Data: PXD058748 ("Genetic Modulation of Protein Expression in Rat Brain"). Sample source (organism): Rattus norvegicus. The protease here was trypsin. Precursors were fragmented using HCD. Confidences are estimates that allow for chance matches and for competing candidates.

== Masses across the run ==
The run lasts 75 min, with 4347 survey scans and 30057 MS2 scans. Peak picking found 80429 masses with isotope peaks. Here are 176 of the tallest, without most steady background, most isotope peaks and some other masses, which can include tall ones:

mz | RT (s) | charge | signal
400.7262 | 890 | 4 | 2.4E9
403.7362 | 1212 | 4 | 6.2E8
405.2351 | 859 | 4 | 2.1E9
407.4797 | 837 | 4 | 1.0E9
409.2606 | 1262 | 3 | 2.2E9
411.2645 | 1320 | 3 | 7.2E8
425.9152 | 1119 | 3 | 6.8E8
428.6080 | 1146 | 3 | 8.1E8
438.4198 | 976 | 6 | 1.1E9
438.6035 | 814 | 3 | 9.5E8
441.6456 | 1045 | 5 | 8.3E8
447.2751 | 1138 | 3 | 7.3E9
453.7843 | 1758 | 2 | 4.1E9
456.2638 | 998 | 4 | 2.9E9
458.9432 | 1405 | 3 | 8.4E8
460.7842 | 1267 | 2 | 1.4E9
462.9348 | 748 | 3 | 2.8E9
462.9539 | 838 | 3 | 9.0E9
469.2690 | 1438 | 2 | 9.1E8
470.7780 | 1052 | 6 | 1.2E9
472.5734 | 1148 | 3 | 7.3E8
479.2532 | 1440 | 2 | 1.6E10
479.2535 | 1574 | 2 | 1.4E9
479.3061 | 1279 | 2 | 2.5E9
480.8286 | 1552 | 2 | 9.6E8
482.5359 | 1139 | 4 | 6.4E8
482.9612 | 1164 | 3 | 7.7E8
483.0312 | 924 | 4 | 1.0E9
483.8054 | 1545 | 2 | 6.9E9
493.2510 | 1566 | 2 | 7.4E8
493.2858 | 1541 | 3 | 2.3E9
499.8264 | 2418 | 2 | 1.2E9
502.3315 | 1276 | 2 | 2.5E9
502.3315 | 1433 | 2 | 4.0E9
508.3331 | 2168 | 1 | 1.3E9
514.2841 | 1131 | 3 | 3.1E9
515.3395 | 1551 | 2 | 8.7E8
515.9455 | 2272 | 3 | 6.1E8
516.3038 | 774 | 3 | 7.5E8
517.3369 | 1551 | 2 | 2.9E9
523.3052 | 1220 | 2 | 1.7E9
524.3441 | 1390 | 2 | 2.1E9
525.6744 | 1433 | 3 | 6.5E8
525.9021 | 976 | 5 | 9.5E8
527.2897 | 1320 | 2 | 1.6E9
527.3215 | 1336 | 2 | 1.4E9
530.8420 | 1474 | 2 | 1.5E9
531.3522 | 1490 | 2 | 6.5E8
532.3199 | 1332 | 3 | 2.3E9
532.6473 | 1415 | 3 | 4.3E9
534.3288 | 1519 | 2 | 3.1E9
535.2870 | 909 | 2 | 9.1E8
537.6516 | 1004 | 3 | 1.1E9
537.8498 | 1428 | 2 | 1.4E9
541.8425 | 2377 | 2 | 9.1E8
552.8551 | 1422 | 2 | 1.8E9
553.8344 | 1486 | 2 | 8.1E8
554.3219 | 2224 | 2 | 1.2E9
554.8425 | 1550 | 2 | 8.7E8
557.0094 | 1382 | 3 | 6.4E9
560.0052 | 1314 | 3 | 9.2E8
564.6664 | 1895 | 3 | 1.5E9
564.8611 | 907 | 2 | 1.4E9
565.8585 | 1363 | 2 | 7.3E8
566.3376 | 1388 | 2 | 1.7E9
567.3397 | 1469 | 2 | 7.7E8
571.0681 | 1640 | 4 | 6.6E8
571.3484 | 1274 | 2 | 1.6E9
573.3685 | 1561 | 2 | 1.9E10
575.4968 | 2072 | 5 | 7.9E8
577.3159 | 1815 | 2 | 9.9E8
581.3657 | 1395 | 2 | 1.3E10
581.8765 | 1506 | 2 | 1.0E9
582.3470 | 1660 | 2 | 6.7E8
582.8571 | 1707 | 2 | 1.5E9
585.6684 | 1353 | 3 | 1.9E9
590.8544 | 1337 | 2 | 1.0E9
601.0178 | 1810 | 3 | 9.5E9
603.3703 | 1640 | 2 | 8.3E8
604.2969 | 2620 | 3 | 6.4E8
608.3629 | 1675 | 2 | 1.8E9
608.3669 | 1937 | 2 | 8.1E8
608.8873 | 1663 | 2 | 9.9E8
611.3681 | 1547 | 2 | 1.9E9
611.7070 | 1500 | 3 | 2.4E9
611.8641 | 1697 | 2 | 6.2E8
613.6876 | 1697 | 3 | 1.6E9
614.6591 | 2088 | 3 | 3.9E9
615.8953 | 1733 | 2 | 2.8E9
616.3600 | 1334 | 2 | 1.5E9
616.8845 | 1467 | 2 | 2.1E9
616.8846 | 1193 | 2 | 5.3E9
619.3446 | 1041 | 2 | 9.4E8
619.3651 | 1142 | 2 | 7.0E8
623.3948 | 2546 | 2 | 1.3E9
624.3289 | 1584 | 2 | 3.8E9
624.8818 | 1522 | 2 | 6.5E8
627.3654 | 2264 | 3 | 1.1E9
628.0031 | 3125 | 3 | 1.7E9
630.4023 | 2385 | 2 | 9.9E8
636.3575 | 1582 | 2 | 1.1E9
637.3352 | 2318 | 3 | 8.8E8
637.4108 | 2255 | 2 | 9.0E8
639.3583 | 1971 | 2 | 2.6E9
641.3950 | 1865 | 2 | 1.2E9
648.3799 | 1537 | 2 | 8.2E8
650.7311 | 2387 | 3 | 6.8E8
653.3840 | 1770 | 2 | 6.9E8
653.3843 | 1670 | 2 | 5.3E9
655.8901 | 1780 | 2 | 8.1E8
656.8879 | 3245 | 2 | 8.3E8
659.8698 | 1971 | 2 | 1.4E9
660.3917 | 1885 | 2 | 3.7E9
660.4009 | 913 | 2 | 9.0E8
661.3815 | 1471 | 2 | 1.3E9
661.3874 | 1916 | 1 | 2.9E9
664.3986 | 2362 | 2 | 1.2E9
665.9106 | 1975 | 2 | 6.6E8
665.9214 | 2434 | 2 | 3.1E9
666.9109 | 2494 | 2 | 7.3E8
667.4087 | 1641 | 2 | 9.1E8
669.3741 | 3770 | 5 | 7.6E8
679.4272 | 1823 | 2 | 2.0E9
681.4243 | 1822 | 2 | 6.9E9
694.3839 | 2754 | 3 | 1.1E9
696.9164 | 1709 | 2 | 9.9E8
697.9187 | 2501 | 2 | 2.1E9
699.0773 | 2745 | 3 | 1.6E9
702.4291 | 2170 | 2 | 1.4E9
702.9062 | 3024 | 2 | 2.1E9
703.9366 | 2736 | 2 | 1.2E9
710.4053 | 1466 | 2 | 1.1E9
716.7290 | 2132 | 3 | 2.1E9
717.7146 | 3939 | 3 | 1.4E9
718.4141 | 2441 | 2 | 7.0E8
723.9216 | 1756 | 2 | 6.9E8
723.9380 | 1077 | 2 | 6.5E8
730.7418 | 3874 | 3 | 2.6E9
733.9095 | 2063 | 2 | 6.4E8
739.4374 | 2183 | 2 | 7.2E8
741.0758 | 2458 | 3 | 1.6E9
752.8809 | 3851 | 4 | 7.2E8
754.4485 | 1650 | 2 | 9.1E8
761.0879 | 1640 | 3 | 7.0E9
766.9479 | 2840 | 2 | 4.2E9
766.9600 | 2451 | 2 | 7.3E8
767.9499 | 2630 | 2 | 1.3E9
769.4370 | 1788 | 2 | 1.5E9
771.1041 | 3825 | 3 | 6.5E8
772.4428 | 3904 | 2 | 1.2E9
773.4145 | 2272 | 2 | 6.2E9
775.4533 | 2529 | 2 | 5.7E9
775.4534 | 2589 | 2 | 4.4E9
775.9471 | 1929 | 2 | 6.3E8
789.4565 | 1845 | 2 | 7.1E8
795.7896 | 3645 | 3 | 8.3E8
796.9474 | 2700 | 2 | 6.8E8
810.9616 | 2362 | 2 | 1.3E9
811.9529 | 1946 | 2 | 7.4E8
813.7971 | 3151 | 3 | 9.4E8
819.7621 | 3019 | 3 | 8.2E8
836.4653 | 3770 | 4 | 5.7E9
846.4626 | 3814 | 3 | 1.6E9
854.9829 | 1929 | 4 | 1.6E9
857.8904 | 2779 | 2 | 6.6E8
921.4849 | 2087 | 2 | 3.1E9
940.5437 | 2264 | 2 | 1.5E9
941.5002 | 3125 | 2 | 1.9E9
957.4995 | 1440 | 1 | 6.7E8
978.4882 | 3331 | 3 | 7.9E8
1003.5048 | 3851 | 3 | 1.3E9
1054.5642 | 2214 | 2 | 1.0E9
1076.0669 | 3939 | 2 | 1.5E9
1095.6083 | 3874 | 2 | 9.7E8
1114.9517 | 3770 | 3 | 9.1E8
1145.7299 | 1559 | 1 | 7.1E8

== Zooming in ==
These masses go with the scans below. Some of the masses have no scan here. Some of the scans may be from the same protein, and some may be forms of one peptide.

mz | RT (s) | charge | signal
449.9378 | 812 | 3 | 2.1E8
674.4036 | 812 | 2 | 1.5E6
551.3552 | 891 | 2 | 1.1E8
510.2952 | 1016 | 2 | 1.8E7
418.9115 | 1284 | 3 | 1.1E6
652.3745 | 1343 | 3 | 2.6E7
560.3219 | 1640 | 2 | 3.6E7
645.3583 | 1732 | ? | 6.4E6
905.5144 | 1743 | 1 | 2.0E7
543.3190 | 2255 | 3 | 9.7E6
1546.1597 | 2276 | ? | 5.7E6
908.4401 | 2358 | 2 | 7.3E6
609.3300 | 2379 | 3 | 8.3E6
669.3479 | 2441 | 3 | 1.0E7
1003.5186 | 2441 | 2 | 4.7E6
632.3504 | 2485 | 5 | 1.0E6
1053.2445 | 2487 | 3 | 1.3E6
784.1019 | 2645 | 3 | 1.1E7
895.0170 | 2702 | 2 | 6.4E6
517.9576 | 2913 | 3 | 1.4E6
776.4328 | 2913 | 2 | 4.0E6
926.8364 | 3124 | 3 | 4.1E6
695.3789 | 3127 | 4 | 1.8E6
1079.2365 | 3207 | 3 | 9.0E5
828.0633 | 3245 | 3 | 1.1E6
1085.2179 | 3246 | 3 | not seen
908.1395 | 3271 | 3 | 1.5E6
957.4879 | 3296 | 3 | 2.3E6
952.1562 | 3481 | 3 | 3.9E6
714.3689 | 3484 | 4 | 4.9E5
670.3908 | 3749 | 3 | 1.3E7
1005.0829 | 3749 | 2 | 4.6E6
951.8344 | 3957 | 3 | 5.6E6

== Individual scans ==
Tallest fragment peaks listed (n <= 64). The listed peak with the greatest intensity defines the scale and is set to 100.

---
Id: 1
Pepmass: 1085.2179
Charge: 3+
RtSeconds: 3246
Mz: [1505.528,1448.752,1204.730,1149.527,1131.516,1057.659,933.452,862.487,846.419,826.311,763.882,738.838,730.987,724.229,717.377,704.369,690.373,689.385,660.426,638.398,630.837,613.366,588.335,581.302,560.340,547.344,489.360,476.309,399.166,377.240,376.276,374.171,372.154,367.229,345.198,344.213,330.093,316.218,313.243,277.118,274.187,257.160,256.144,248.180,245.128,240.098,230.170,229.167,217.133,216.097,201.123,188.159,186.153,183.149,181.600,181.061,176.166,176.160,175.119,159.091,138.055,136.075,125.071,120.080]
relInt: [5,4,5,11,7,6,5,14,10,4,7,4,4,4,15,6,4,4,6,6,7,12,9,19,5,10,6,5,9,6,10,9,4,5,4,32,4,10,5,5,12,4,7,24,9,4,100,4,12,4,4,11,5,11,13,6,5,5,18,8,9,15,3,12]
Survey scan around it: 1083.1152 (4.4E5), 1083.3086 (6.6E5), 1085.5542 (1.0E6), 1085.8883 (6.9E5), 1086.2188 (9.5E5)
Potential peptides:
#1 (+229.16)-NPFEESSEPWDSSTNLFSK(+229.16)PIEVR [90%]
From: Rab11 family-interacting protein 2 (Rab11fip2, A0A8I6A8W0)
What each peak is:
230.17: intact tag
344.21: b1+
175.12: y1+
717.38: b4+
274.19: y2+
613.37: y5+
120.08: imm F
1149.53: b8+
846.42: b5+
316.22: a1+
374.17: int PFE
399.17: int PWD
588.34: b3+
159.09: imm W
1131.52: b8-H2O+
1057.66: y7+
1204.73: y8+
560.34: a3+
933.45: b6+
257.16: y2-NH3+
689.39: a4+

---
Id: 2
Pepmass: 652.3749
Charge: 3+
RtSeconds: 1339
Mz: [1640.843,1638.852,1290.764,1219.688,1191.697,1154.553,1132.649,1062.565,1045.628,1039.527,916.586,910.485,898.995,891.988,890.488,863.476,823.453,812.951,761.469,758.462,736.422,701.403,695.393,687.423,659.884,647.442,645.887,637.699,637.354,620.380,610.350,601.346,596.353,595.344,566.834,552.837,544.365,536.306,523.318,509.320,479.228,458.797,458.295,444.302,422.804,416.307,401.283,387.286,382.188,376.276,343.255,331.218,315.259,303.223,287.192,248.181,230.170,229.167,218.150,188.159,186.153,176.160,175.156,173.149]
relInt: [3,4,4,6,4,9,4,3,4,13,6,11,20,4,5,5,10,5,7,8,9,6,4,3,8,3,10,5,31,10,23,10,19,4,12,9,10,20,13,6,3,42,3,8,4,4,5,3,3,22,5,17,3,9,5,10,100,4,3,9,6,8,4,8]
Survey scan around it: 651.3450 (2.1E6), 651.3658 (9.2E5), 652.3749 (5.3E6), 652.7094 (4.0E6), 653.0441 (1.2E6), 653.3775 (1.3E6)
Potential peptides:
#1 (+229.16)-TLK(+229.16)DESSVTC(+57.02)K(+229.16) [99%]
From: Huntingtin (Htt, P51111)
What each peak is:
230.17: intact tag
458.80: b4++
637.35: y3+
610.35: b7++
376.28: y1+
536.31: y2+
331.22: b1+
1039.53: y7+
523.32: b5++
566.83: b6++
910.49: y6+
823.45: y5+
601.35: b7-H2O++
1154.55: y8+
303.22: a1+
736.42: y4+
444.30: b2+
659.88: b8++
701.40: b9-H2O++
916.59: b4+
1219.69: b7+
401.28: b3++
812.95: y10++
1191.70: a7+
1045.63: b5+
416.31: a2+

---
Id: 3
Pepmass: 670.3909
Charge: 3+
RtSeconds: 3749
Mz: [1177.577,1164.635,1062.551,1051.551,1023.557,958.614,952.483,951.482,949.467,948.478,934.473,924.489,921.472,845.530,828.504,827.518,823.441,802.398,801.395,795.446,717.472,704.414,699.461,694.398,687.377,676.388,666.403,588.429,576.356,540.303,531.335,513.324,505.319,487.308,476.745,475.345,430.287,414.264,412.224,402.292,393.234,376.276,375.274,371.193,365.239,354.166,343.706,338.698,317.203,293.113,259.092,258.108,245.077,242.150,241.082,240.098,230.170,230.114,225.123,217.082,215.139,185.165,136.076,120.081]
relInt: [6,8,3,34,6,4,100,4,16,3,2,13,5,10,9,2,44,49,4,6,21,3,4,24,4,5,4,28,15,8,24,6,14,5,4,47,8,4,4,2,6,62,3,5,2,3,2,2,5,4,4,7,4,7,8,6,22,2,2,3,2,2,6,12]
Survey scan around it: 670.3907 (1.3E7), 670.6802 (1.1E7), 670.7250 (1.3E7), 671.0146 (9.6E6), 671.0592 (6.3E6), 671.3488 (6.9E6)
Potential peptides:
#1 (+229.16)-SLTYEEVLQELVK(+229.16) [99%]
From: Rab11 family-interacting protein 2 (Rab11fip2, A0A8I6A8W0)
What each peak is:
952.48: b6+
376.28: y1+
475.35: y2+
823.44: b5+
1051.55: b7+
588.43: y3+
694.40: b4+
531.34: b3+
230.17: intact tag
717.47: y4+
924.49: a6+
845.53: y5+
828.50: y5-NH3+
430.29: b2+
241.08: int EE-H2O
1164.64: b8+
242.15: int LQ
258.11: int QE
795.45: a5+
240.10: int QE-H2O
136.08: imm Y
1023.56: a7+
513.32: b3-H2O+
371.19: int LQE
676.39: b4-H2O+
317.20: b1+
259.09: int EE
666.40: a4+
293.11: int YE
958.61: y6+
699.46: y4-H2O+
414.26: y5-H2O++
230.11: int QE-CO
934.47: b6-H2O+
827.52: y5-H2O+
402.29: a2+
215.14: int LT

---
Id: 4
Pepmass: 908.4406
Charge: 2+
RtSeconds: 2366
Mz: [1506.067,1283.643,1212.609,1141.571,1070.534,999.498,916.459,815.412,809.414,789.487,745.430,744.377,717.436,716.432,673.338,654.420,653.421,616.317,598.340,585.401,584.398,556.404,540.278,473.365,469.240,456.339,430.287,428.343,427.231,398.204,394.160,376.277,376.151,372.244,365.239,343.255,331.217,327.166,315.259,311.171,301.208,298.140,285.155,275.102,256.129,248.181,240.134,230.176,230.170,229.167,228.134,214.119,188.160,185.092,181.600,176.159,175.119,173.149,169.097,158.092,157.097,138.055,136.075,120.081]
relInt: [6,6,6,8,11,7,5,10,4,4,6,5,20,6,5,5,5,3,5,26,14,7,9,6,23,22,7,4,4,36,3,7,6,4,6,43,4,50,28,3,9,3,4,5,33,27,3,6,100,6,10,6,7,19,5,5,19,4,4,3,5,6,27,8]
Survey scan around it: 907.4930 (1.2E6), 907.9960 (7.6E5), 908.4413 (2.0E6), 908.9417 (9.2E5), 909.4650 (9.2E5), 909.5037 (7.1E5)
Potential peptides:
#1 (+42.01)-AAAAAAAAAAM(+15.99)TAAGGGGAGAAR [99%]
From: ADP-ribosylhydrolase ARH3 (Adprs, F7FP45)
What each peak is:
327.17: b4+
398.20: b5+
256.13: b3+
469.24: b6+
185.09: b2+
175.12: y1+
1070.53: y14-CH4SO+
228.13: a3+
815.41: y11+
540.28: b7+
1141.57: y15-CH4SO+
999.50: y13-CH4SO+
1212.61: y16-CH4SO+
1283.64: y17-CH4SO+
214.12: int AAA
916.46: y12+
744.38: y10+
673.34: y9+
157.10: a2+
285.16: int AAAA
158.09: y1-NH3+
616.32: y8+

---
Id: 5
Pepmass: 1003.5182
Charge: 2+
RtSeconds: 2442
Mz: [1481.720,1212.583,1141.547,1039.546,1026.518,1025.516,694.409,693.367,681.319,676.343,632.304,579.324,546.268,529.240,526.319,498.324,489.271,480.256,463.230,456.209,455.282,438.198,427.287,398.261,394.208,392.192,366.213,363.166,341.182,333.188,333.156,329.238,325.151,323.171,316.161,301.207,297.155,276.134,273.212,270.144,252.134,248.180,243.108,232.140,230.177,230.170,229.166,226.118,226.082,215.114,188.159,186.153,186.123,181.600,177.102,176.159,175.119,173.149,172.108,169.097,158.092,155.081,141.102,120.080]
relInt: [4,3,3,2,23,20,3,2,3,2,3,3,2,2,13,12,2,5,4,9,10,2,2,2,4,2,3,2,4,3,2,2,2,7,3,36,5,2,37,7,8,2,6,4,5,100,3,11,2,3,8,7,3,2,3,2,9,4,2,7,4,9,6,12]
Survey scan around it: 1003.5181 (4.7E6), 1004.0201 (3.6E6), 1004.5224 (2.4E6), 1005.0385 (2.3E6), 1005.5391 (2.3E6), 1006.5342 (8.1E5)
Potential peptides:
#1 (+229.16)-APGAPATADGFQNVFTGR [99%]
From: Formin 2 (Fmn2, A0A8I6AUE2)
What each peak is:
230.17: intact tag
273.21: a1+
301.21: b1+
1026.52: y9+ M+1
1025.52: y9+
526.32: b4+
498.32: a4+
120.08: imm F
226.12: int PGA
455.28: b3+
456.21: int PATAD
175.12: y1+
252.13: int PAT-H2O
323.17: int PGAP
270.14: int PAT
480.26: y4+
297.16: int GAPA
158.09: y1-NH3+
232.14: y2+
341.18: int APAT
394.21: int PGAPA
463.23: y4-NH3+
694.41: b6+
316.16: y3-NH3+
215.11: y2-NH3+
333.19: y3+
579.32: y5+
398.26: b2+
427.29: a3+
693.37: y6+
333.16: int GFQ
676.34: y6-NH3+

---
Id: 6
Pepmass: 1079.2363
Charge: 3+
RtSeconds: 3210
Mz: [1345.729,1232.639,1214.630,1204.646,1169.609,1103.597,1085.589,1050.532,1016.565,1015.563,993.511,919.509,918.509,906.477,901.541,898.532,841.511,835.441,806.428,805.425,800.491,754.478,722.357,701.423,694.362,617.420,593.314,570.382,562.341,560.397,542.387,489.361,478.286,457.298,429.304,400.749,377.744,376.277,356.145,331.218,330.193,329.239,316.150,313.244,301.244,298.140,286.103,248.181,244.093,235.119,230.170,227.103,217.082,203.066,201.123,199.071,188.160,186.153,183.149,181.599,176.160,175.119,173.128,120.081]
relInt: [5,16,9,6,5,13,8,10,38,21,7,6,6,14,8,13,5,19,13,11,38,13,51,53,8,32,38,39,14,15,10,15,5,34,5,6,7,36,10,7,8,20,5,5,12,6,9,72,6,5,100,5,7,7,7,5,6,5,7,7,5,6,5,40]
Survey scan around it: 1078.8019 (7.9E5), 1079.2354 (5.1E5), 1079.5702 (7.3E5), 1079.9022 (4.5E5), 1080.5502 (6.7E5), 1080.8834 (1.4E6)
Potential peptides:
#1 (+229.16)-VQLMVTDSELSDQFSIDTVGSHGAIK(+229.16) [99%]
From: Vacuolar protein sorting 13 homolog A (Vps13a, A0A8I5ZVN0)
What each peak is:
230.17: intact tag
701.42: b4+
120.08: imm F
570.38: b3+
800.49: b5+
1016.57: b7+
376.28: y1+
457.30: b2+
617.42: y4+
329.24: b1+
1232.64: b9+
560.40: y3+
489.36: y2+
754.48: y5+
1103.60: b8+
898.53: y7+
301.24: a1+
542.39: a3+
1214.63: b9-H2O+
901.54: b6+
1085.59: b8-H2O+
217.08: int TD
377.74: y5++
201.12: int VT
203.07: int DS
244.09: int DQ
1204.65: a9+
298.14: int VTD-H2O
316.15: int VTD
173.13: int VT-CO
199.07: int TD-H2O
1345.73: b10+
429.30: a2+
841.51: y6+

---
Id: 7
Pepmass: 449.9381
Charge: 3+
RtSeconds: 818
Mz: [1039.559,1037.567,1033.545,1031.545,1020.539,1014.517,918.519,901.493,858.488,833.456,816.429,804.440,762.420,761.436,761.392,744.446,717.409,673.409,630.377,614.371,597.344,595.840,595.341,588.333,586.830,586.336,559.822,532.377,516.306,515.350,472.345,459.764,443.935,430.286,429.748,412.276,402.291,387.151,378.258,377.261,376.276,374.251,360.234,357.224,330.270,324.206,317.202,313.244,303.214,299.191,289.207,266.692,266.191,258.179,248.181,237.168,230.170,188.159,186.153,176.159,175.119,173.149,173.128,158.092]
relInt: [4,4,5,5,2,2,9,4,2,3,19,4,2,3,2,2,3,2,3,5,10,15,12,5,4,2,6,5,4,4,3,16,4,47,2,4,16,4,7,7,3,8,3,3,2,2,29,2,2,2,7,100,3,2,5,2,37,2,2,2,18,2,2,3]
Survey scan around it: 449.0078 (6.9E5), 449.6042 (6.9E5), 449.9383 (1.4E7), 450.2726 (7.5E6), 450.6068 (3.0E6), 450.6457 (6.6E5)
Potential peptides:
#1 (+229.16)-SLPSSDK(+229.16)R [99%]
From: Electrogenic sodium bicarbonate cotransporter 1 (Slc4a4, Q9JI66)
What each peak is:
266.69: y2++
430.29: b2+
230.17: intact tag
317.20: b1+
816.43: b6+
175.12: y1+
459.76: y6++
402.29: a2+
918.52: y6+
289.21: a1+
532.38: y2+
614.37: b4+
804.44: y5-NH3+
515.35: y2-NH3+
516.31: y7++
412.28: b2-H2O+
387.15: int PSSD
443.94: prec-H2O+++
901.49: y6-NH3+
158.09: y1-NH3+
630.38: y3-NH3+
717.41: y4-NH3+
258.18: y2-NH3++
324.21: y3++

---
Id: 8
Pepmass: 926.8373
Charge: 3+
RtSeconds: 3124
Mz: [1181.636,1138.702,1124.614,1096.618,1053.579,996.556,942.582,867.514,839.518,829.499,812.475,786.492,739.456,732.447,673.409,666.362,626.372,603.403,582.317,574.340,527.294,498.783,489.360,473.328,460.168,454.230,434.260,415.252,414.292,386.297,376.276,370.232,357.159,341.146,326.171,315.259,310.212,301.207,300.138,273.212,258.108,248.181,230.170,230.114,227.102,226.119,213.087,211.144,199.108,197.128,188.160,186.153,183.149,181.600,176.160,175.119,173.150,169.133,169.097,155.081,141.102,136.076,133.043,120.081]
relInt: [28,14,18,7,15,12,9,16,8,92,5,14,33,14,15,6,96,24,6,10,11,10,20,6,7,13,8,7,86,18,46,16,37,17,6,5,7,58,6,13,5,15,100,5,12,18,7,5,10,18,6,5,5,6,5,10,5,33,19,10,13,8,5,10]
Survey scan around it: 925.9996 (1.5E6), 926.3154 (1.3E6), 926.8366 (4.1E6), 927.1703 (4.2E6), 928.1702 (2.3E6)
Potential peptides:
#1 (+229.16)-AIPDLQEGAGPAMC(+57.02)PVLPENLK(+229.16) [99%]
From: NAC alpha domain containing (Nacad, A0ABK0L8A8)
What each peak is:
230.17: intact tag
626.37: b4+
829.50: y5+
414.29: b2+
301.21: b1+
376.28: y1+
357.16: int C(+57.02)PV
169.13: int PV-CO
739.46: b5+
1181.64: b10+
603.40: y3+
489.36: y2+
169.10: int PA
386.30: a2+
226.12: int AGP
197.13: int PV
1124.61: b9+
341.15: int PEN
867.51: b6+
1053.58: b8+
1138.70: y8+
732.45: y4+
454.23: int PDLQ
141.10: int PA-CO
273.21: a1+
227.10: int PE
996.56: b7+
199.11: int PE-CO
155.08: int GP
942.58: y6+
839.52: a6+
415.25: y5++
310.21: int PVL
460.17: int PAMC(+57.02)
213.09: int PD
1096.62: a9+
300.14: int PAM
326.17: int IPD
211.14: int IP
183.15: int IP-CO
258.11: int QE
133.04: imm C(cam)
812.48: y5-NH3+
230.11: int QE-CO

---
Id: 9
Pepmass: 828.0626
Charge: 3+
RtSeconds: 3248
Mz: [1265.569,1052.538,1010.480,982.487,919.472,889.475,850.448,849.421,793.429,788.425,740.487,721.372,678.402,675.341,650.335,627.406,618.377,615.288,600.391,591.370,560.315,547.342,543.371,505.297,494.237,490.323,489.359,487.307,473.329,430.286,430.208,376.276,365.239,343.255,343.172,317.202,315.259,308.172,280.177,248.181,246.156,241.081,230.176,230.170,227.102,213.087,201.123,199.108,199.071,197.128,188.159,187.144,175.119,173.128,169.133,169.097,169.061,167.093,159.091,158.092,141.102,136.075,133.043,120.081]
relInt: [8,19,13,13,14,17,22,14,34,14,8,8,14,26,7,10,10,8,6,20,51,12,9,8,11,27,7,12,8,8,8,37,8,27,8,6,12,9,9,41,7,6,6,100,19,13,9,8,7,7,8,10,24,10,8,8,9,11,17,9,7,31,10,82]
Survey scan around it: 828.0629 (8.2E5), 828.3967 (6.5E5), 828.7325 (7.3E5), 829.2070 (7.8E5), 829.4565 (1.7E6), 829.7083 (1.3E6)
Potential peptides:
#1 (+229.16)-LFTSDGC(+57.02)EGSFYTLDSLNAR [99%]
From: Huntingtin (Htt, P51111)
What each peak is:
230.17: intact tag
120.08: imm F
560.32: y5+
793.43: b5+
136.08: imm Y
490.32: b2+
343.26: b1+
675.34: y6+
175.12: y1+
850.45: b6+
591.37: b3+
1052.54: y9+
889.48: y8+
678.40: b4+
788.43: y7+
982.49: a7+
1010.48: b7+
315.26: a1+
173.13: int SL-CO
133.04: imm C(cam)
201.12: int SL
158.09: y1-NH3+
343.17: y3-NH3+
1265.57: b10-H2O+
246.16: y2+

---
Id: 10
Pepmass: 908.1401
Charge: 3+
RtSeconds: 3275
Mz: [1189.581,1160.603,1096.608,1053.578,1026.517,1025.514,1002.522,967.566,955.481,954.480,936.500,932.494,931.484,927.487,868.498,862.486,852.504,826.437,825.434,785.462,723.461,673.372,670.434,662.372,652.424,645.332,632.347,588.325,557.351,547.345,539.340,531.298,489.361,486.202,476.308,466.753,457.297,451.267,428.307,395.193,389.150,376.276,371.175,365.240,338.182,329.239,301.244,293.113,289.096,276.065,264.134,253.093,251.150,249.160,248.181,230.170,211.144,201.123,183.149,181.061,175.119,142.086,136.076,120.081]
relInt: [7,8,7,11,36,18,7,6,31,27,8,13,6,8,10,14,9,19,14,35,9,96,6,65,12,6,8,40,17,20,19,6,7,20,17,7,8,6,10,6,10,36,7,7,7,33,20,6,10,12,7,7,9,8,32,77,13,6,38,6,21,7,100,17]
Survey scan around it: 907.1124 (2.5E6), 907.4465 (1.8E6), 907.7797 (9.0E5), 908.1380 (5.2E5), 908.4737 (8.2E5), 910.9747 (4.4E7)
Potential peptides:
#1 (+229.16)-VVELDM(+15.99)VEYGSQFQEALYK(+229.16) [99%]
From: Glutaredoxin-2, mitochondrial (Glrx2, Q6AXW1)
What each peak is:
136.08: imm Y
230.17: intact tag
376.28: y1+
785.46: b5+
329.24: b1+
301.24: a1+
539.34: y2+
557.35: b3+
120.08: imm F
932.49: b6+
652.42: y3+
868.50: b6-CH4SO+
428.31: b2+
723.46: y4+
852.50: y5+
1160.60: b8+
1096.61: b8-CH4SO+
967.57: b7-CH4SO+
670.43: b4+

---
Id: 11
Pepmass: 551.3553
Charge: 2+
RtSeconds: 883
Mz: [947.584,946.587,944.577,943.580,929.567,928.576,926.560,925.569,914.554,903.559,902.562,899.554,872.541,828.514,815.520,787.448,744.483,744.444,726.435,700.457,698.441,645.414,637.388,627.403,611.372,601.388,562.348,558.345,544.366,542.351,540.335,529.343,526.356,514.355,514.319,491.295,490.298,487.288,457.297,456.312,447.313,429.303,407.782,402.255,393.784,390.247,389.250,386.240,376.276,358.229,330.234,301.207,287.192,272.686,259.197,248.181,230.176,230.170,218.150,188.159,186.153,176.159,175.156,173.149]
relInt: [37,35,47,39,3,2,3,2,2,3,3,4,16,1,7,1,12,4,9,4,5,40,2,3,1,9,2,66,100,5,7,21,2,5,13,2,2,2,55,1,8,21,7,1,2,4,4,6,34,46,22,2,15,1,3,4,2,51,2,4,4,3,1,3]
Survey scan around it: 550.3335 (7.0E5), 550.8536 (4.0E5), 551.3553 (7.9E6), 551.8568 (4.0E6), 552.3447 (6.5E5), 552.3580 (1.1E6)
Potential peptides:
#1 (+229.16)-GAVTPAK(+229.16) [99%]
From: Nucleolin (Ncl, P13383)
What each peak is:
544.37: y3+
558.35: b4+
457.30: b3+
230.17: intact tag
358.23: b2+
645.41: y4+
376.28: y1+
330.23: a2+
429.30: a3+
287.19: b1+
744.48: y5+
726.44: b6+
447.31: y2+
540.34: b4-H2O+
815.52: y6+
542.35: prec-H2O++
698.44: a6+
259.20: a1+
627.40: y4-H2O+
526.36: y3-H2O+
637.39: b5-H2O+

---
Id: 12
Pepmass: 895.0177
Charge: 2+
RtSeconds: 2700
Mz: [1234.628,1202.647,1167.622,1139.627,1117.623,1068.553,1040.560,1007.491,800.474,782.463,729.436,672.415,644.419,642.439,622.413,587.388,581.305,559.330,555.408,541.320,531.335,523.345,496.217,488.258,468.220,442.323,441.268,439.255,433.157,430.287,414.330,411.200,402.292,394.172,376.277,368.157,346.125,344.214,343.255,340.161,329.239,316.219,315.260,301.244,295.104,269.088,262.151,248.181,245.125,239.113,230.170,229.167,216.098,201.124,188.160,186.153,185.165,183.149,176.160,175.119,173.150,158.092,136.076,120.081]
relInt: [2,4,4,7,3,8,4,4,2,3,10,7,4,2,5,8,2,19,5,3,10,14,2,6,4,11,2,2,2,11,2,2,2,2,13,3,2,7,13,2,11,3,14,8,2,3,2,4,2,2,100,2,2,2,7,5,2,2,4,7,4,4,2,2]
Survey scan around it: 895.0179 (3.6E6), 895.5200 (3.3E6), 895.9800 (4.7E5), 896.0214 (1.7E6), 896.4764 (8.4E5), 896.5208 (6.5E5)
Potential peptides:
#1 (+229.16)-VLISQSTEDIVLSR [99%]
From: Huntingtin (Htt, P51111)
What each peak is:
230.17: intact tag
329.24: b1+
442.32: b2+
587.39: y5+
301.24: a1+
175.12: y1+
555.41: b3+
158.09: y1-NH3+
1202.65: b9+
642.44: b4+
245.13: y2-NH3+
1234.63: y11+
262.15: y2+
414.33: a2+

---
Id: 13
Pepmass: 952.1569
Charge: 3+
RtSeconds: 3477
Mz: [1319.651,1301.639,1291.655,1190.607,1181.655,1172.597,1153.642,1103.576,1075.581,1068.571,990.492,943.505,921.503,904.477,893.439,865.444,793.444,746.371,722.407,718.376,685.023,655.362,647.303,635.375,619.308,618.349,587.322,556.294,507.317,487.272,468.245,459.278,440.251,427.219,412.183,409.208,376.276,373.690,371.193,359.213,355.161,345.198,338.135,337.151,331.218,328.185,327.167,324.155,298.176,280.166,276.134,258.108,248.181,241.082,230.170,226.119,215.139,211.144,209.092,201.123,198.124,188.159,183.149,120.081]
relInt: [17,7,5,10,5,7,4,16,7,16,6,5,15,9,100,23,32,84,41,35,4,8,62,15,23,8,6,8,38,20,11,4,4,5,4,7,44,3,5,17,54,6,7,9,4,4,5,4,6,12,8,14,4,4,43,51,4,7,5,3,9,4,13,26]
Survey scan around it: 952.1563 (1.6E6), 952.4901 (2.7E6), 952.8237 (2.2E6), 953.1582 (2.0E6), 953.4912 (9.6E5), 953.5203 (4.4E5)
Potential peptides:
#1 (+229.16)-EQC(+57.02)VFPLSEPQELFQASQMK(+229.16) [99%]
From: Formin 2 (Fmn2, A0A8I6AUE2)
What each peak is:
893.44: b5+
746.37: b4+
647.30: b3+
355.16: int EPQ
226.12: int PQ
376.28: y1+
230.17: intact tag
722.41: y4+
507.32: y2+
718.38: a4+
793.44: y5+
120.08: imm F
865.44: a5+
619.31: a3+
487.27: b2+
359.21: b1+
1319.65: b9+
1068.57: y7+
1103.58: b7+
635.38: y3+
921.50: y6+
258.11: int QE
183.15: int PL-CO
280.17: int PLS-H2O
468.25: int PQEL
1190.61: b8+
337.15: int EPQ-H2O
904.48: y6-NH3+
198.12: int PQ-CO
276.13: int FQ
618.35: y3-NH3+
211.14: int PL
1172.60: b8-H2O+
1301.64: b9-H2O+
1075.58: a7+
990.49: b6+
298.18: int PLS
371.19: int QEL
1291.66: a9+
427.22: int PLSE
1181.66: y8+
331.22: a1+
459.28: a2+
201.12: int LS

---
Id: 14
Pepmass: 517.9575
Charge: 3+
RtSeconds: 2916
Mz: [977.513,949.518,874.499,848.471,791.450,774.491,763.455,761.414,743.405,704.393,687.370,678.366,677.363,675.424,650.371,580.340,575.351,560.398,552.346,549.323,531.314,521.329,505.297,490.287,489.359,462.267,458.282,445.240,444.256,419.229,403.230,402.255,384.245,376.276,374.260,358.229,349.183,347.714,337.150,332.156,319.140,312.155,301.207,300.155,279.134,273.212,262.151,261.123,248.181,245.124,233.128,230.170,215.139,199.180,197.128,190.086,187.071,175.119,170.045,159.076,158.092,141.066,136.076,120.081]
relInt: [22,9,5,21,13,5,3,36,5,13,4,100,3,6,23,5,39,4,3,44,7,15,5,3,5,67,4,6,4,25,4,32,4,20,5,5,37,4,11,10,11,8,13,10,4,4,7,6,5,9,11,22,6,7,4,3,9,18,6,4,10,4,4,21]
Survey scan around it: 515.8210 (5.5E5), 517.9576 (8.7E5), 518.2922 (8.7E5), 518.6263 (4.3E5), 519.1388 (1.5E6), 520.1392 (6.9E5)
Potential peptides:
#1 (+229.16)-ATFELGEIISSR [99%]
From: Cytochrome P450 4X1 (Cyp4x1, Q8K4D6)
What each peak is:
678.37: b4+
462.27: y4+
549.32: b3+
575.35: y5+
349.18: y3+
761.41: y7+
402.26: b2+
650.37: a4+
230.17: intact tag
977.51: b7+
848.47: b6+
120.08: imm F
175.12: y1+
521.33: a3+
301.21: b1+
704.39: y6+
791.45: b5+
332.16: y3-NH3+
300.16: int ELG
158.09: y1-NH3+
245.12: y2-NH3+
949.52: a7+
187.07: int GE
531.31: b3-H2O+
262.15: y2+
445.24: y4-NH3+
874.50: y8+
374.26: a2+
743.41: y7-H2O+
273.21: a1+
384.25: b2-H2O+
444.26: y4-H2O+
687.37: y6-NH3+
159.08: int GE-CO
763.46: a5+

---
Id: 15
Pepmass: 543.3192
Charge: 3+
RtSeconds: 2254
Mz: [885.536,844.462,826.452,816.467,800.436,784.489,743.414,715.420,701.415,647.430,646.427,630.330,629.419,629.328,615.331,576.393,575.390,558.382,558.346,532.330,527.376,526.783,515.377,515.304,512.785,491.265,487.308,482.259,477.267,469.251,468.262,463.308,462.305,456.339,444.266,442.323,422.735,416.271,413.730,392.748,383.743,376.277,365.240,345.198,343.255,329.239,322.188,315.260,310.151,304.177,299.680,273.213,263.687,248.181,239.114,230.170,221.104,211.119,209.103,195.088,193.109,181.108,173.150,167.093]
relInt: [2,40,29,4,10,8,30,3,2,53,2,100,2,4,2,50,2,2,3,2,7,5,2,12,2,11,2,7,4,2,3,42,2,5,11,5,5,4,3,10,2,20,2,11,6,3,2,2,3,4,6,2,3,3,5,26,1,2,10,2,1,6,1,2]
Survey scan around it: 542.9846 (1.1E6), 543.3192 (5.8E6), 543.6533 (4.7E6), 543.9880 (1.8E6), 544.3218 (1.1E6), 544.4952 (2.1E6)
Potential peptides:
#1 (+229.16)-DVADITHALSK(+229.16) [99%]
From: Rab3 GTPase-activating protein catalytic subunit (Rab3gap1, F1LP59)
What each peak is:
630.33: b4+
647.43: y4+
576.39: y3+
463.31: y2+
844.46: b6+
743.41: b5+
826.45: b6-H2O+
230.17: intact tag
376.28: y1+
515.30: b3+
345.20: b1+
491.27: b7++
444.27: b2+
209.10: int HA
392.75: y5++
784.49: y5+
482.26: b7-H2O++
181.11: int HA-CO
239.11: int TH
526.78: b8++
816.47: a6+
416.27: a2+
715.42: a5+
310.15: int THA
211.12: int TH-CO
885.54: y6+
487.31: a3+
383.74: y5-H2O++
629.42: y4-H2O+
558.38: y3-H2O+
322.19: int HAL
221.10: int TH-H2O

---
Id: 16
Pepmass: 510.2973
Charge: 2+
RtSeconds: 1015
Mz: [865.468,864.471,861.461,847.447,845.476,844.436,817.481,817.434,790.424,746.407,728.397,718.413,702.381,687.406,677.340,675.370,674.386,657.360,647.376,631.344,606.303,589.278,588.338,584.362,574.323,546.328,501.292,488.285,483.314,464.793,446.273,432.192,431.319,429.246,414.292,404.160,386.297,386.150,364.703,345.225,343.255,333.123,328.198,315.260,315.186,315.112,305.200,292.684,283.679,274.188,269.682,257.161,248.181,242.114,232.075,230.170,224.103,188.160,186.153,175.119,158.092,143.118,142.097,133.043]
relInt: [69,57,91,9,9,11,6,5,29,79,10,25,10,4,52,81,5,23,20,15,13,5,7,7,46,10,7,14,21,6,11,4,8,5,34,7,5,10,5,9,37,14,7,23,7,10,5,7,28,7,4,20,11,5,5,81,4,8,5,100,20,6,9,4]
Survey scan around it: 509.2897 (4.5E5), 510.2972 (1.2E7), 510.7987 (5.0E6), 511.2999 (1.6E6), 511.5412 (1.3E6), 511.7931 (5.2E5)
Potential peptides:
#1 (+229.16)-LAC(+57.02)TAVR [99%]
From: Huntingtin (Htt, P51111)
What each peak is:
175.12: y1+
230.17: intact tag
675.37: b4+
746.41: b5+
677.34: y6+
574.32: b3+
343.26: b1+
414.29: b2+
718.41: a5+
657.36: b4-H2O+
315.26: a1+
158.09: y1-NH3+
257.16: y2-NH3+
647.38: a4+
333.12: int AC(+57.02)T
606.30: y5+
446.27: y4+
315.11: int AC(+57.02)T-H2O
546.33: a3+
728.40: b5-H2O+
345.23: y3+
845.48: b6+
328.20: y3-NH3+
404.16: int AC(+57.02)TA
501.29: prec-H2O++
274.19: y2+
817.48: a6+
589.28: y5-NH3+
429.25: y4-NH3+
232.08: int AC(+57.02)
386.30: a2+
133.04: imm C(cam)
432.19: int C(+57.02)TAV

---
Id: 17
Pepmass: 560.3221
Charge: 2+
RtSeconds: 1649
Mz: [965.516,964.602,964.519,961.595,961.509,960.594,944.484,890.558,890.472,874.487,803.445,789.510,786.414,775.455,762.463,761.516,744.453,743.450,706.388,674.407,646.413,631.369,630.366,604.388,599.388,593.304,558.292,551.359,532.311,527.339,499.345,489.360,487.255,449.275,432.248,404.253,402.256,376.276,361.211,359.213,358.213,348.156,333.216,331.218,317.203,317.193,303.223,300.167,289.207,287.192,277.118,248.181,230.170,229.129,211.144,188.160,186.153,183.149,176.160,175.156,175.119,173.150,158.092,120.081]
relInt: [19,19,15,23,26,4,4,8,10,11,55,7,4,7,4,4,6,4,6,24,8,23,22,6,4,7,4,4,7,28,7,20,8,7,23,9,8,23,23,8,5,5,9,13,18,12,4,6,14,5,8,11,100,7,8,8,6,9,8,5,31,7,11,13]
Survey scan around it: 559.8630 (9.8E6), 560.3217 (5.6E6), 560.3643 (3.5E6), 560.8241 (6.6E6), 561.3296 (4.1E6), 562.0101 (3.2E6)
Potential peptides:
#1 (+229.16)-SPLFEAAR [99%]
From: Huntingtin (Htt, P51111)
What each peak is:
230.17: intact tag
803.45: b5+
175.12: y1+
527.34: b3+
674.41: b4+
317.20: b1+
289.21: a1+
120.08: imm F
317.19: y3+
874.49: b6+
158.09: y1-NH3+
646.41: a4+
487.26: int PLFE
593.30: y5+
229.13: y2-NH3+
775.46: a5+
499.35: a3+
300.17: y3-NH3+
706.39: y6+
348.16: int FEA
358.21: int PLF
786.41: y7-NH3+
558.29: int PLFEA

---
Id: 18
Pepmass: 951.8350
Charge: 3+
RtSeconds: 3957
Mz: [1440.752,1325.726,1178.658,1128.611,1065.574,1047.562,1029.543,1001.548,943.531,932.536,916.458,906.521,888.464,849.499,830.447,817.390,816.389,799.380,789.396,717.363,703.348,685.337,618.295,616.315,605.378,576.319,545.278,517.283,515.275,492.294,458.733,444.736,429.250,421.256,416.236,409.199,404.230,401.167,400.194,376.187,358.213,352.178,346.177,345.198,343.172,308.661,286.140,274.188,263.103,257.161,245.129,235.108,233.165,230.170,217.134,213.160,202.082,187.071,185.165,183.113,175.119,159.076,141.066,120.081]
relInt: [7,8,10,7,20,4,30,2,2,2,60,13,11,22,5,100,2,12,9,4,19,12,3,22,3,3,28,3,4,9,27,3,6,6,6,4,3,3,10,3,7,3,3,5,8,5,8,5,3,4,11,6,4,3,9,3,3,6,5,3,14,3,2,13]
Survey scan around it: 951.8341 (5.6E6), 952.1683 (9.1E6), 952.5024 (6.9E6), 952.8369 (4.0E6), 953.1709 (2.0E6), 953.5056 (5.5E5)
Potential peptides:
#1 (+229.16)-DAEASNVLVGEVDFLDTPFIAFVR [99%]
From: Electrogenic sodium bicarbonate cotransporter 1 (Slc4a4, Q9JI66)
What each peak is:
817.39: b6+
916.46: b7+
1029.54: b8+
545.28: b3+
849.50: y7+
616.32: b4+
1065.57: y9+
703.35: b5+
175.12: y1+
120.08: imm F
685.34: b5-H2O+
799.38: b6-H2O+
245.13: int PF
888.46: a7+
1178.66: y10+
492.29: y4+
789.40: a6+
217.13: int PF-CO
1325.73: y11+
286.14: int VGE
1440.75: y12+
358.21: int PFI
1128.61: b9+
429.25: int PFIA
187.07: int GE
421.26: y3+
416.24: b2+
235.11: int DF-CO
345.20: b1+
274.19: y2+
185.17: int VL-CO
1047.56: y9-H2O+
257.16: y2-NH3+
401.17: int GEVD
263.10: int DF
605.38: y5+
346.18: int TPF
376.19: int DFL
202.08: int SN
159.08: int AS
517.28: a3+
213.16: int VL
230.17: intact tag
404.23: y3-NH3+
576.32: int PFIAF
141.07: int AS-H2O
1001.55: a8+
932.54: y8-H2O+

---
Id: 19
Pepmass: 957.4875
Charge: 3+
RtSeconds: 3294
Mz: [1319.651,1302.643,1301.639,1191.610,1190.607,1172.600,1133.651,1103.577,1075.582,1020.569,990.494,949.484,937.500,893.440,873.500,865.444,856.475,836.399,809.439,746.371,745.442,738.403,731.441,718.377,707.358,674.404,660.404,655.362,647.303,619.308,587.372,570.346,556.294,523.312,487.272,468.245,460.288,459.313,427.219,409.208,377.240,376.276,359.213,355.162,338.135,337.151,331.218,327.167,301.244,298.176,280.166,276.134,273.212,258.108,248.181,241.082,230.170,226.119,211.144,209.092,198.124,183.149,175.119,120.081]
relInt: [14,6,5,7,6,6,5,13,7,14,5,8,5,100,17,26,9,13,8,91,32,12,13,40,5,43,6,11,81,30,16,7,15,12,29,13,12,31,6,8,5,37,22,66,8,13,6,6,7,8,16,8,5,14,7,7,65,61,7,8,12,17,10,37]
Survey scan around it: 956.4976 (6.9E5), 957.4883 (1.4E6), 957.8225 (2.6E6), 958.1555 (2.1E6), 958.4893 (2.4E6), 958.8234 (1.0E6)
Relative to scan 13, this peptide measures about 15.99 Da heavier. Recurring here: scan 13's b3+, b4+, b5+, b6+, b7+, b8+, b9+ and y1+. Moved by the same mass: scan 13's y2+ to 523.31, y4+ to 738.40, y5+ to 809.44, y6+ to 937.50.
Potential peptides:
#1 (+229.16)-EQC(+57.02)VFPLSEPQELFQASQM(+15.99)K(+229.16) [99%]
From: Formin 2 (Fmn2, A0A8I6AUE2)
What each peak is:
893.44: b5+
746.37: b4+
647.30: b3+
355.16: int EPQ
230.17: intact tag
226.12: int PQ
674.40: y4-CH4SO+
718.38: a4+
376.28: y1+
120.08: imm F
745.44: y5-CH4SO+
459.31: y2-CH4SO+
619.31: a3+
487.27: b2+
865.44: a5+
359.21: b1+
183.15: int PL-CO
873.50: y6-CH4SO+
587.37: y3-CH4SO+
280.17: int PLS-H2O
258.11: int QE
1319.65: b9+
1020.57: y7-CH4SO+
468.25: int PQEL
337.15: int EPQ-H2O
1103.58: b7+
738.40: y4+
198.12: int PQ-CO
523.31: y2+
809.44: y5+
298.18: int PLS
276.13: int FQ
1075.58: a7+
1191.61: b8+ M+1
211.14: int PL
1190.61: b8+
331.22: a1+
1172.60: b8-H2O+
1302.64: b9-H2O+ M+1
427.22: int PLSE
990.49: b6+
1301.64: b9-H2O+
937.50: y6+
1133.65: y8-CH4SO+

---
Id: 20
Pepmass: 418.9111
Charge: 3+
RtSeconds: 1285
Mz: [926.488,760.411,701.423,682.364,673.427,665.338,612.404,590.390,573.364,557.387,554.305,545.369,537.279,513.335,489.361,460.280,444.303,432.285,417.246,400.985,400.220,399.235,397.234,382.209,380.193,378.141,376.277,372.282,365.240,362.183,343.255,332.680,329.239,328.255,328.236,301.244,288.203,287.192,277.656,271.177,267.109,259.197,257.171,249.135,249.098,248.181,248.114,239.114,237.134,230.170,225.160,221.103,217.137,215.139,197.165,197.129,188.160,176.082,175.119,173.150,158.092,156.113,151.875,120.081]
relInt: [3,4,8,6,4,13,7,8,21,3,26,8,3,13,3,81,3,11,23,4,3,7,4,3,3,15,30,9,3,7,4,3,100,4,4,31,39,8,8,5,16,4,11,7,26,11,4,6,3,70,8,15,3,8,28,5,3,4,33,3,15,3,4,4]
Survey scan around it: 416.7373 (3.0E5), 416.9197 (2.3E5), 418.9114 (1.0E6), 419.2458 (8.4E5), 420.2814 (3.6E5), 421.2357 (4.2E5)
Potential peptides:
#1 (+229.16)-VMLQHELR [99%]
From: Proteasome activator complex subunit 4 (Psme4, A0A0G2KAX0)
What each peak is:
329.24: b1+
460.28: b2+
230.17: intact tag
288.20: y2+
175.12: y1+
301.24: a1+
554.31: y4+
249.10: int HE-H2O
417.25: y3+
573.36: b3+
267.11: int HE
158.09: y1-NH3+
665.34: y5-NH3+
432.29: a2+
701.42: b4+
545.37: a3+
277.66: y4++
362.18: int HEL-H2O
399.24: y3-H2O+
682.36: y5+
239.11: int HE-CO
271.18: y2-NH3+
673.43: a4+
926.49: y7+
380.19: int HEL
400.22: y3-NH3+
537.28: y4-NH3+
332.68: y5-H2O++

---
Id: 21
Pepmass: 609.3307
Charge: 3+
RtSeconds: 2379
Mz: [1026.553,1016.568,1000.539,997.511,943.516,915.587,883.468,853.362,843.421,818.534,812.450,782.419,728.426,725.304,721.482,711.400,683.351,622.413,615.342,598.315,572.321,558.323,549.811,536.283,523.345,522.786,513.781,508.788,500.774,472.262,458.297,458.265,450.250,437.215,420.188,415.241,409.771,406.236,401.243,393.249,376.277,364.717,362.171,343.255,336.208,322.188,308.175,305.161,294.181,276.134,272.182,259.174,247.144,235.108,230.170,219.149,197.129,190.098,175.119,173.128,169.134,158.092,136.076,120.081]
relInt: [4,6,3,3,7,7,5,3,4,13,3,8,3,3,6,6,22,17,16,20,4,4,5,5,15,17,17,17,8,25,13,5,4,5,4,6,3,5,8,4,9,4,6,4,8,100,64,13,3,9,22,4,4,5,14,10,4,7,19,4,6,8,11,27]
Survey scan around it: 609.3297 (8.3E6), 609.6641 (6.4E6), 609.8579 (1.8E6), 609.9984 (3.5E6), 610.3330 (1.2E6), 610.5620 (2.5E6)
Potential peptides:
#1 (+229.16)-RGGDLTNTVFVDFR [99%]
From: Sodium/calcium exchanger 1 (Slc8a1, Q01728)
What each peak is:
322.19: y2+
308.18: b4++
120.08: imm F
472.26: b7++
683.35: y5+
598.32: b4-NH3+
175.12: y1+
513.78: b8-H2O++
522.79: b8++
615.34: b4+
230.17: intact tag
305.16: y2-NH3+
219.15: int VF-CO
158.09: y1-NH3+
782.42: y6+
943.52: b7+
362.17: int FVD
711.40: b5-NH3+
415.24: b6++
406.24: b6-H2O++
437.22: y3+
536.28: y4+
883.47: y7+
420.19: y3-NH3+
572.32: b9++
364.72: b5++
1026.55: b8-H2O+
247.14: int VF
812.45: b6-NH3+
997.51: y8+
728.43: b5+

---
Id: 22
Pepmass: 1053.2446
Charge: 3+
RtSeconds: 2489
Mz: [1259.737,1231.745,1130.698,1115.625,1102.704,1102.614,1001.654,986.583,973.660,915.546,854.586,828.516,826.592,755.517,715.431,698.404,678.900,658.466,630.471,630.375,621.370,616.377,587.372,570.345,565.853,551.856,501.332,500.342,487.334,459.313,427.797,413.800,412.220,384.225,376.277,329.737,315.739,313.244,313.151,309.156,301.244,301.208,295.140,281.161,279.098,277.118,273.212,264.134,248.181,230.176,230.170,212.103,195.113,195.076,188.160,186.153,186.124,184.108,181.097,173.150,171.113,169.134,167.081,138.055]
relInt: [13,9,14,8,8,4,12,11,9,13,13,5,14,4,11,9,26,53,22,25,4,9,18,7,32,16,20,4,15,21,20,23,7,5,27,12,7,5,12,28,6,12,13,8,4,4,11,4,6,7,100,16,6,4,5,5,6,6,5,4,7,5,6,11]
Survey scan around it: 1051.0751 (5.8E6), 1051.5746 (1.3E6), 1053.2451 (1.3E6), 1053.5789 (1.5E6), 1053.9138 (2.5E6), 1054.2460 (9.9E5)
Potential peptides:
#1 (+229.16)-AK(+229.16)PVFEEPPNPTNVEASLQQM(+15.99)K(+229.16) [90%]
From: Tropomodulin-2 (Tmod2, P70566)
What each peak is:
230.17: intact tag
658.47: b2+
565.85: b6++
309.16: int PPN
376.28: y1+
678.90: b8++
630.38: b7++
630.47: a2+
459.31: y2-CH4SO+
501.33: b5++
427.80: b4++
587.37: y3-CH4SO+
1130.70: b6+
826.59: a4+
915.55: y6-CH4SO+
1259.74: b7+
295.14: int NPT-H2O
854.59: b4+
313.15: int NPT
329.74: b2++
1001.65: b5+
301.21: b1+
273.21: a1+
986.58: y7-CH4SO+
715.43: y4-CH4SO+
1231.75: a7+
973.66: a5+
1102.70: a6+
1115.63: y8-CH4SO+
412.22: int PTNV
828.52: y5-CH4SO+
755.52: b3+
621.37: b7-H2O++

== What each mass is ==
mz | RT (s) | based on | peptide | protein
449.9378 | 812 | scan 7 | (+229.16)-SLPSSDK(+229.16)R | Slc4a4
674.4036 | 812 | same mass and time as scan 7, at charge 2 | (+229.16)-SLPSSDK(+229.16)R | Slc4a4
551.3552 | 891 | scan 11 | (+229.16)-GAVTPAK(+229.16) | Ncl
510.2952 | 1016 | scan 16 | (+229.16)-LAC(+57.02)TAVR | Htt
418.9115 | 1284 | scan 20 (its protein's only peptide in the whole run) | (+229.16)-VMLQHELR | Psme4 (rests on one peptide)
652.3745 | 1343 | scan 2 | (+229.16)-TLK(+229.16)DESSVTC(+57.02)K(+229.16) | Htt
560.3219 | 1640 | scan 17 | (+229.16)-SPLFEAAR | Htt
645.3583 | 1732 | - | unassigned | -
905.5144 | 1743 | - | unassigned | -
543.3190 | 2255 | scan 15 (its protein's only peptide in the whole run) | (+229.16)-DVADITHALSK(+229.16) | Rab3gap1 (rests on one peptide)
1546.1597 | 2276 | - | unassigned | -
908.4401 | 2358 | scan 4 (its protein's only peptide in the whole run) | (+42.01)-AAAAAAAAAAM(+15.99)TAAGGGGAGAAR | Adprs (rests on one peptide)
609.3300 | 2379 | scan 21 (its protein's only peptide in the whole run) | (+229.16)-RGGDLTNTVFVDFR | Slc8a1 (rests on one peptide)
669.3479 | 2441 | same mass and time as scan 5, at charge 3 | (+229.16)-APGAPATADGFQNVFTGR | Fmn2
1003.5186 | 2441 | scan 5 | (+229.16)-APGAPATADGFQNVFTGR | Fmn2
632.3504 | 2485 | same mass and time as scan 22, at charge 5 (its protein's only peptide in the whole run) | (+229.16)-AK(+229.16)PVFEEPPNPTNVEASLQQM(+15.99)K(+229.16) | Tmod2 (rests on one peptide)
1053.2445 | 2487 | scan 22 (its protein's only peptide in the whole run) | (+229.16)-AK(+229.16)PVFEEPPNPTNVEASLQQM(+15.99)K(+229.16) | Tmod2 (rests on one peptide)
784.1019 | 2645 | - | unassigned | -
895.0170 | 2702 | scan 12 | (+229.16)-VLISQSTEDIVLSR | Htt
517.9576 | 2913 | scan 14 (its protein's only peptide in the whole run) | (+229.16)-ATFELGEIISSR | Cyp4x1 (rests on one peptide)
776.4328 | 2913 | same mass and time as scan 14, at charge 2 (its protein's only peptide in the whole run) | (+229.16)-ATFELGEIISSR | Cyp4x1 (rests on one peptide)
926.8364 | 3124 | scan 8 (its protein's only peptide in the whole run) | (+229.16)-AIPDLQEGAGPAMC(+57.02)PVLPENLK(+229.16) | Nacad (rests on one peptide)
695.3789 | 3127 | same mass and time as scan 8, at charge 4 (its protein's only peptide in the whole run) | (+229.16)-AIPDLQEGAGPAMC(+57.02)PVLPENLK(+229.16) | Nacad (rests on one peptide)
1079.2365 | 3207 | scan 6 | (+229.16)-VQLMVTDSELSDQFSIDTVGSHGAIK(+229.16) | Vps13a
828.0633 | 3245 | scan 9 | (+229.16)-LFTSDGC(+57.02)EGSFYTLDSLNAR | Htt
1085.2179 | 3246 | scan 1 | (+229.16)-NPFEESSEPWDSSTNLFSK(+229.16)PIEVR | Rab11fip2
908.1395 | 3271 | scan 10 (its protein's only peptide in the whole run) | (+229.16)-VVELDM(+15.99)VEYGSQFQEALYK(+229.16) | Glrx2 (rests on one peptide)
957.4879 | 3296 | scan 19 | (+229.16)-EQC(+57.02)VFPLSEPQELFQASQM(+15.99)K(+229.16) | Fmn2
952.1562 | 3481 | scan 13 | (+229.16)-EQC(+57.02)VFPLSEPQELFQASQMK(+229.16) | Fmn2
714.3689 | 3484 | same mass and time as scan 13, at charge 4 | (+229.16)-EQC(+57.02)VFPLSEPQELFQASQMK(+229.16) | Fmn2
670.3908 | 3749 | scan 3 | (+229.16)-SLTYEEVLQELVK(+229.16) | Rab11fip2
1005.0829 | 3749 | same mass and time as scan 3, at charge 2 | (+229.16)-SLTYEEVLQELVK(+229.16) | Rab11fip2
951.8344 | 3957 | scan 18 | (+229.16)-DAEASNVLVGEVDFLDTPFIAFVR | Slc4a4

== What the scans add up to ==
- Scans 1 and 3: 2 peptides of Rab11 family-interacting protein 2 (Rab11fip2, A0A8I6A8W0). These scans cover residues 323-346 and 450-462 of its 557 residues.
- Scans 2, 9, 12, 16 and 17: 5 peptides of Huntingtin (Htt, P51111). These scans cover residues 785-802, 1653-1666, 1773-1792 and 2132-2139 of its 3110 residues.
- Scans 5, 13 and 19: 2 peptides of Formin 2 (Fmn2, A0A8I6AUE2). These scans cover residues 507-524 and 1423-1442 of its 1592 residues.
- Scans 7 and 18: 2 peptides of Electrogenic sodium bicarbonate cotransporter 1 (Slc4a4, Q9JI66). These scans cover residues 281-304 and 396-403 of its 1079 residues.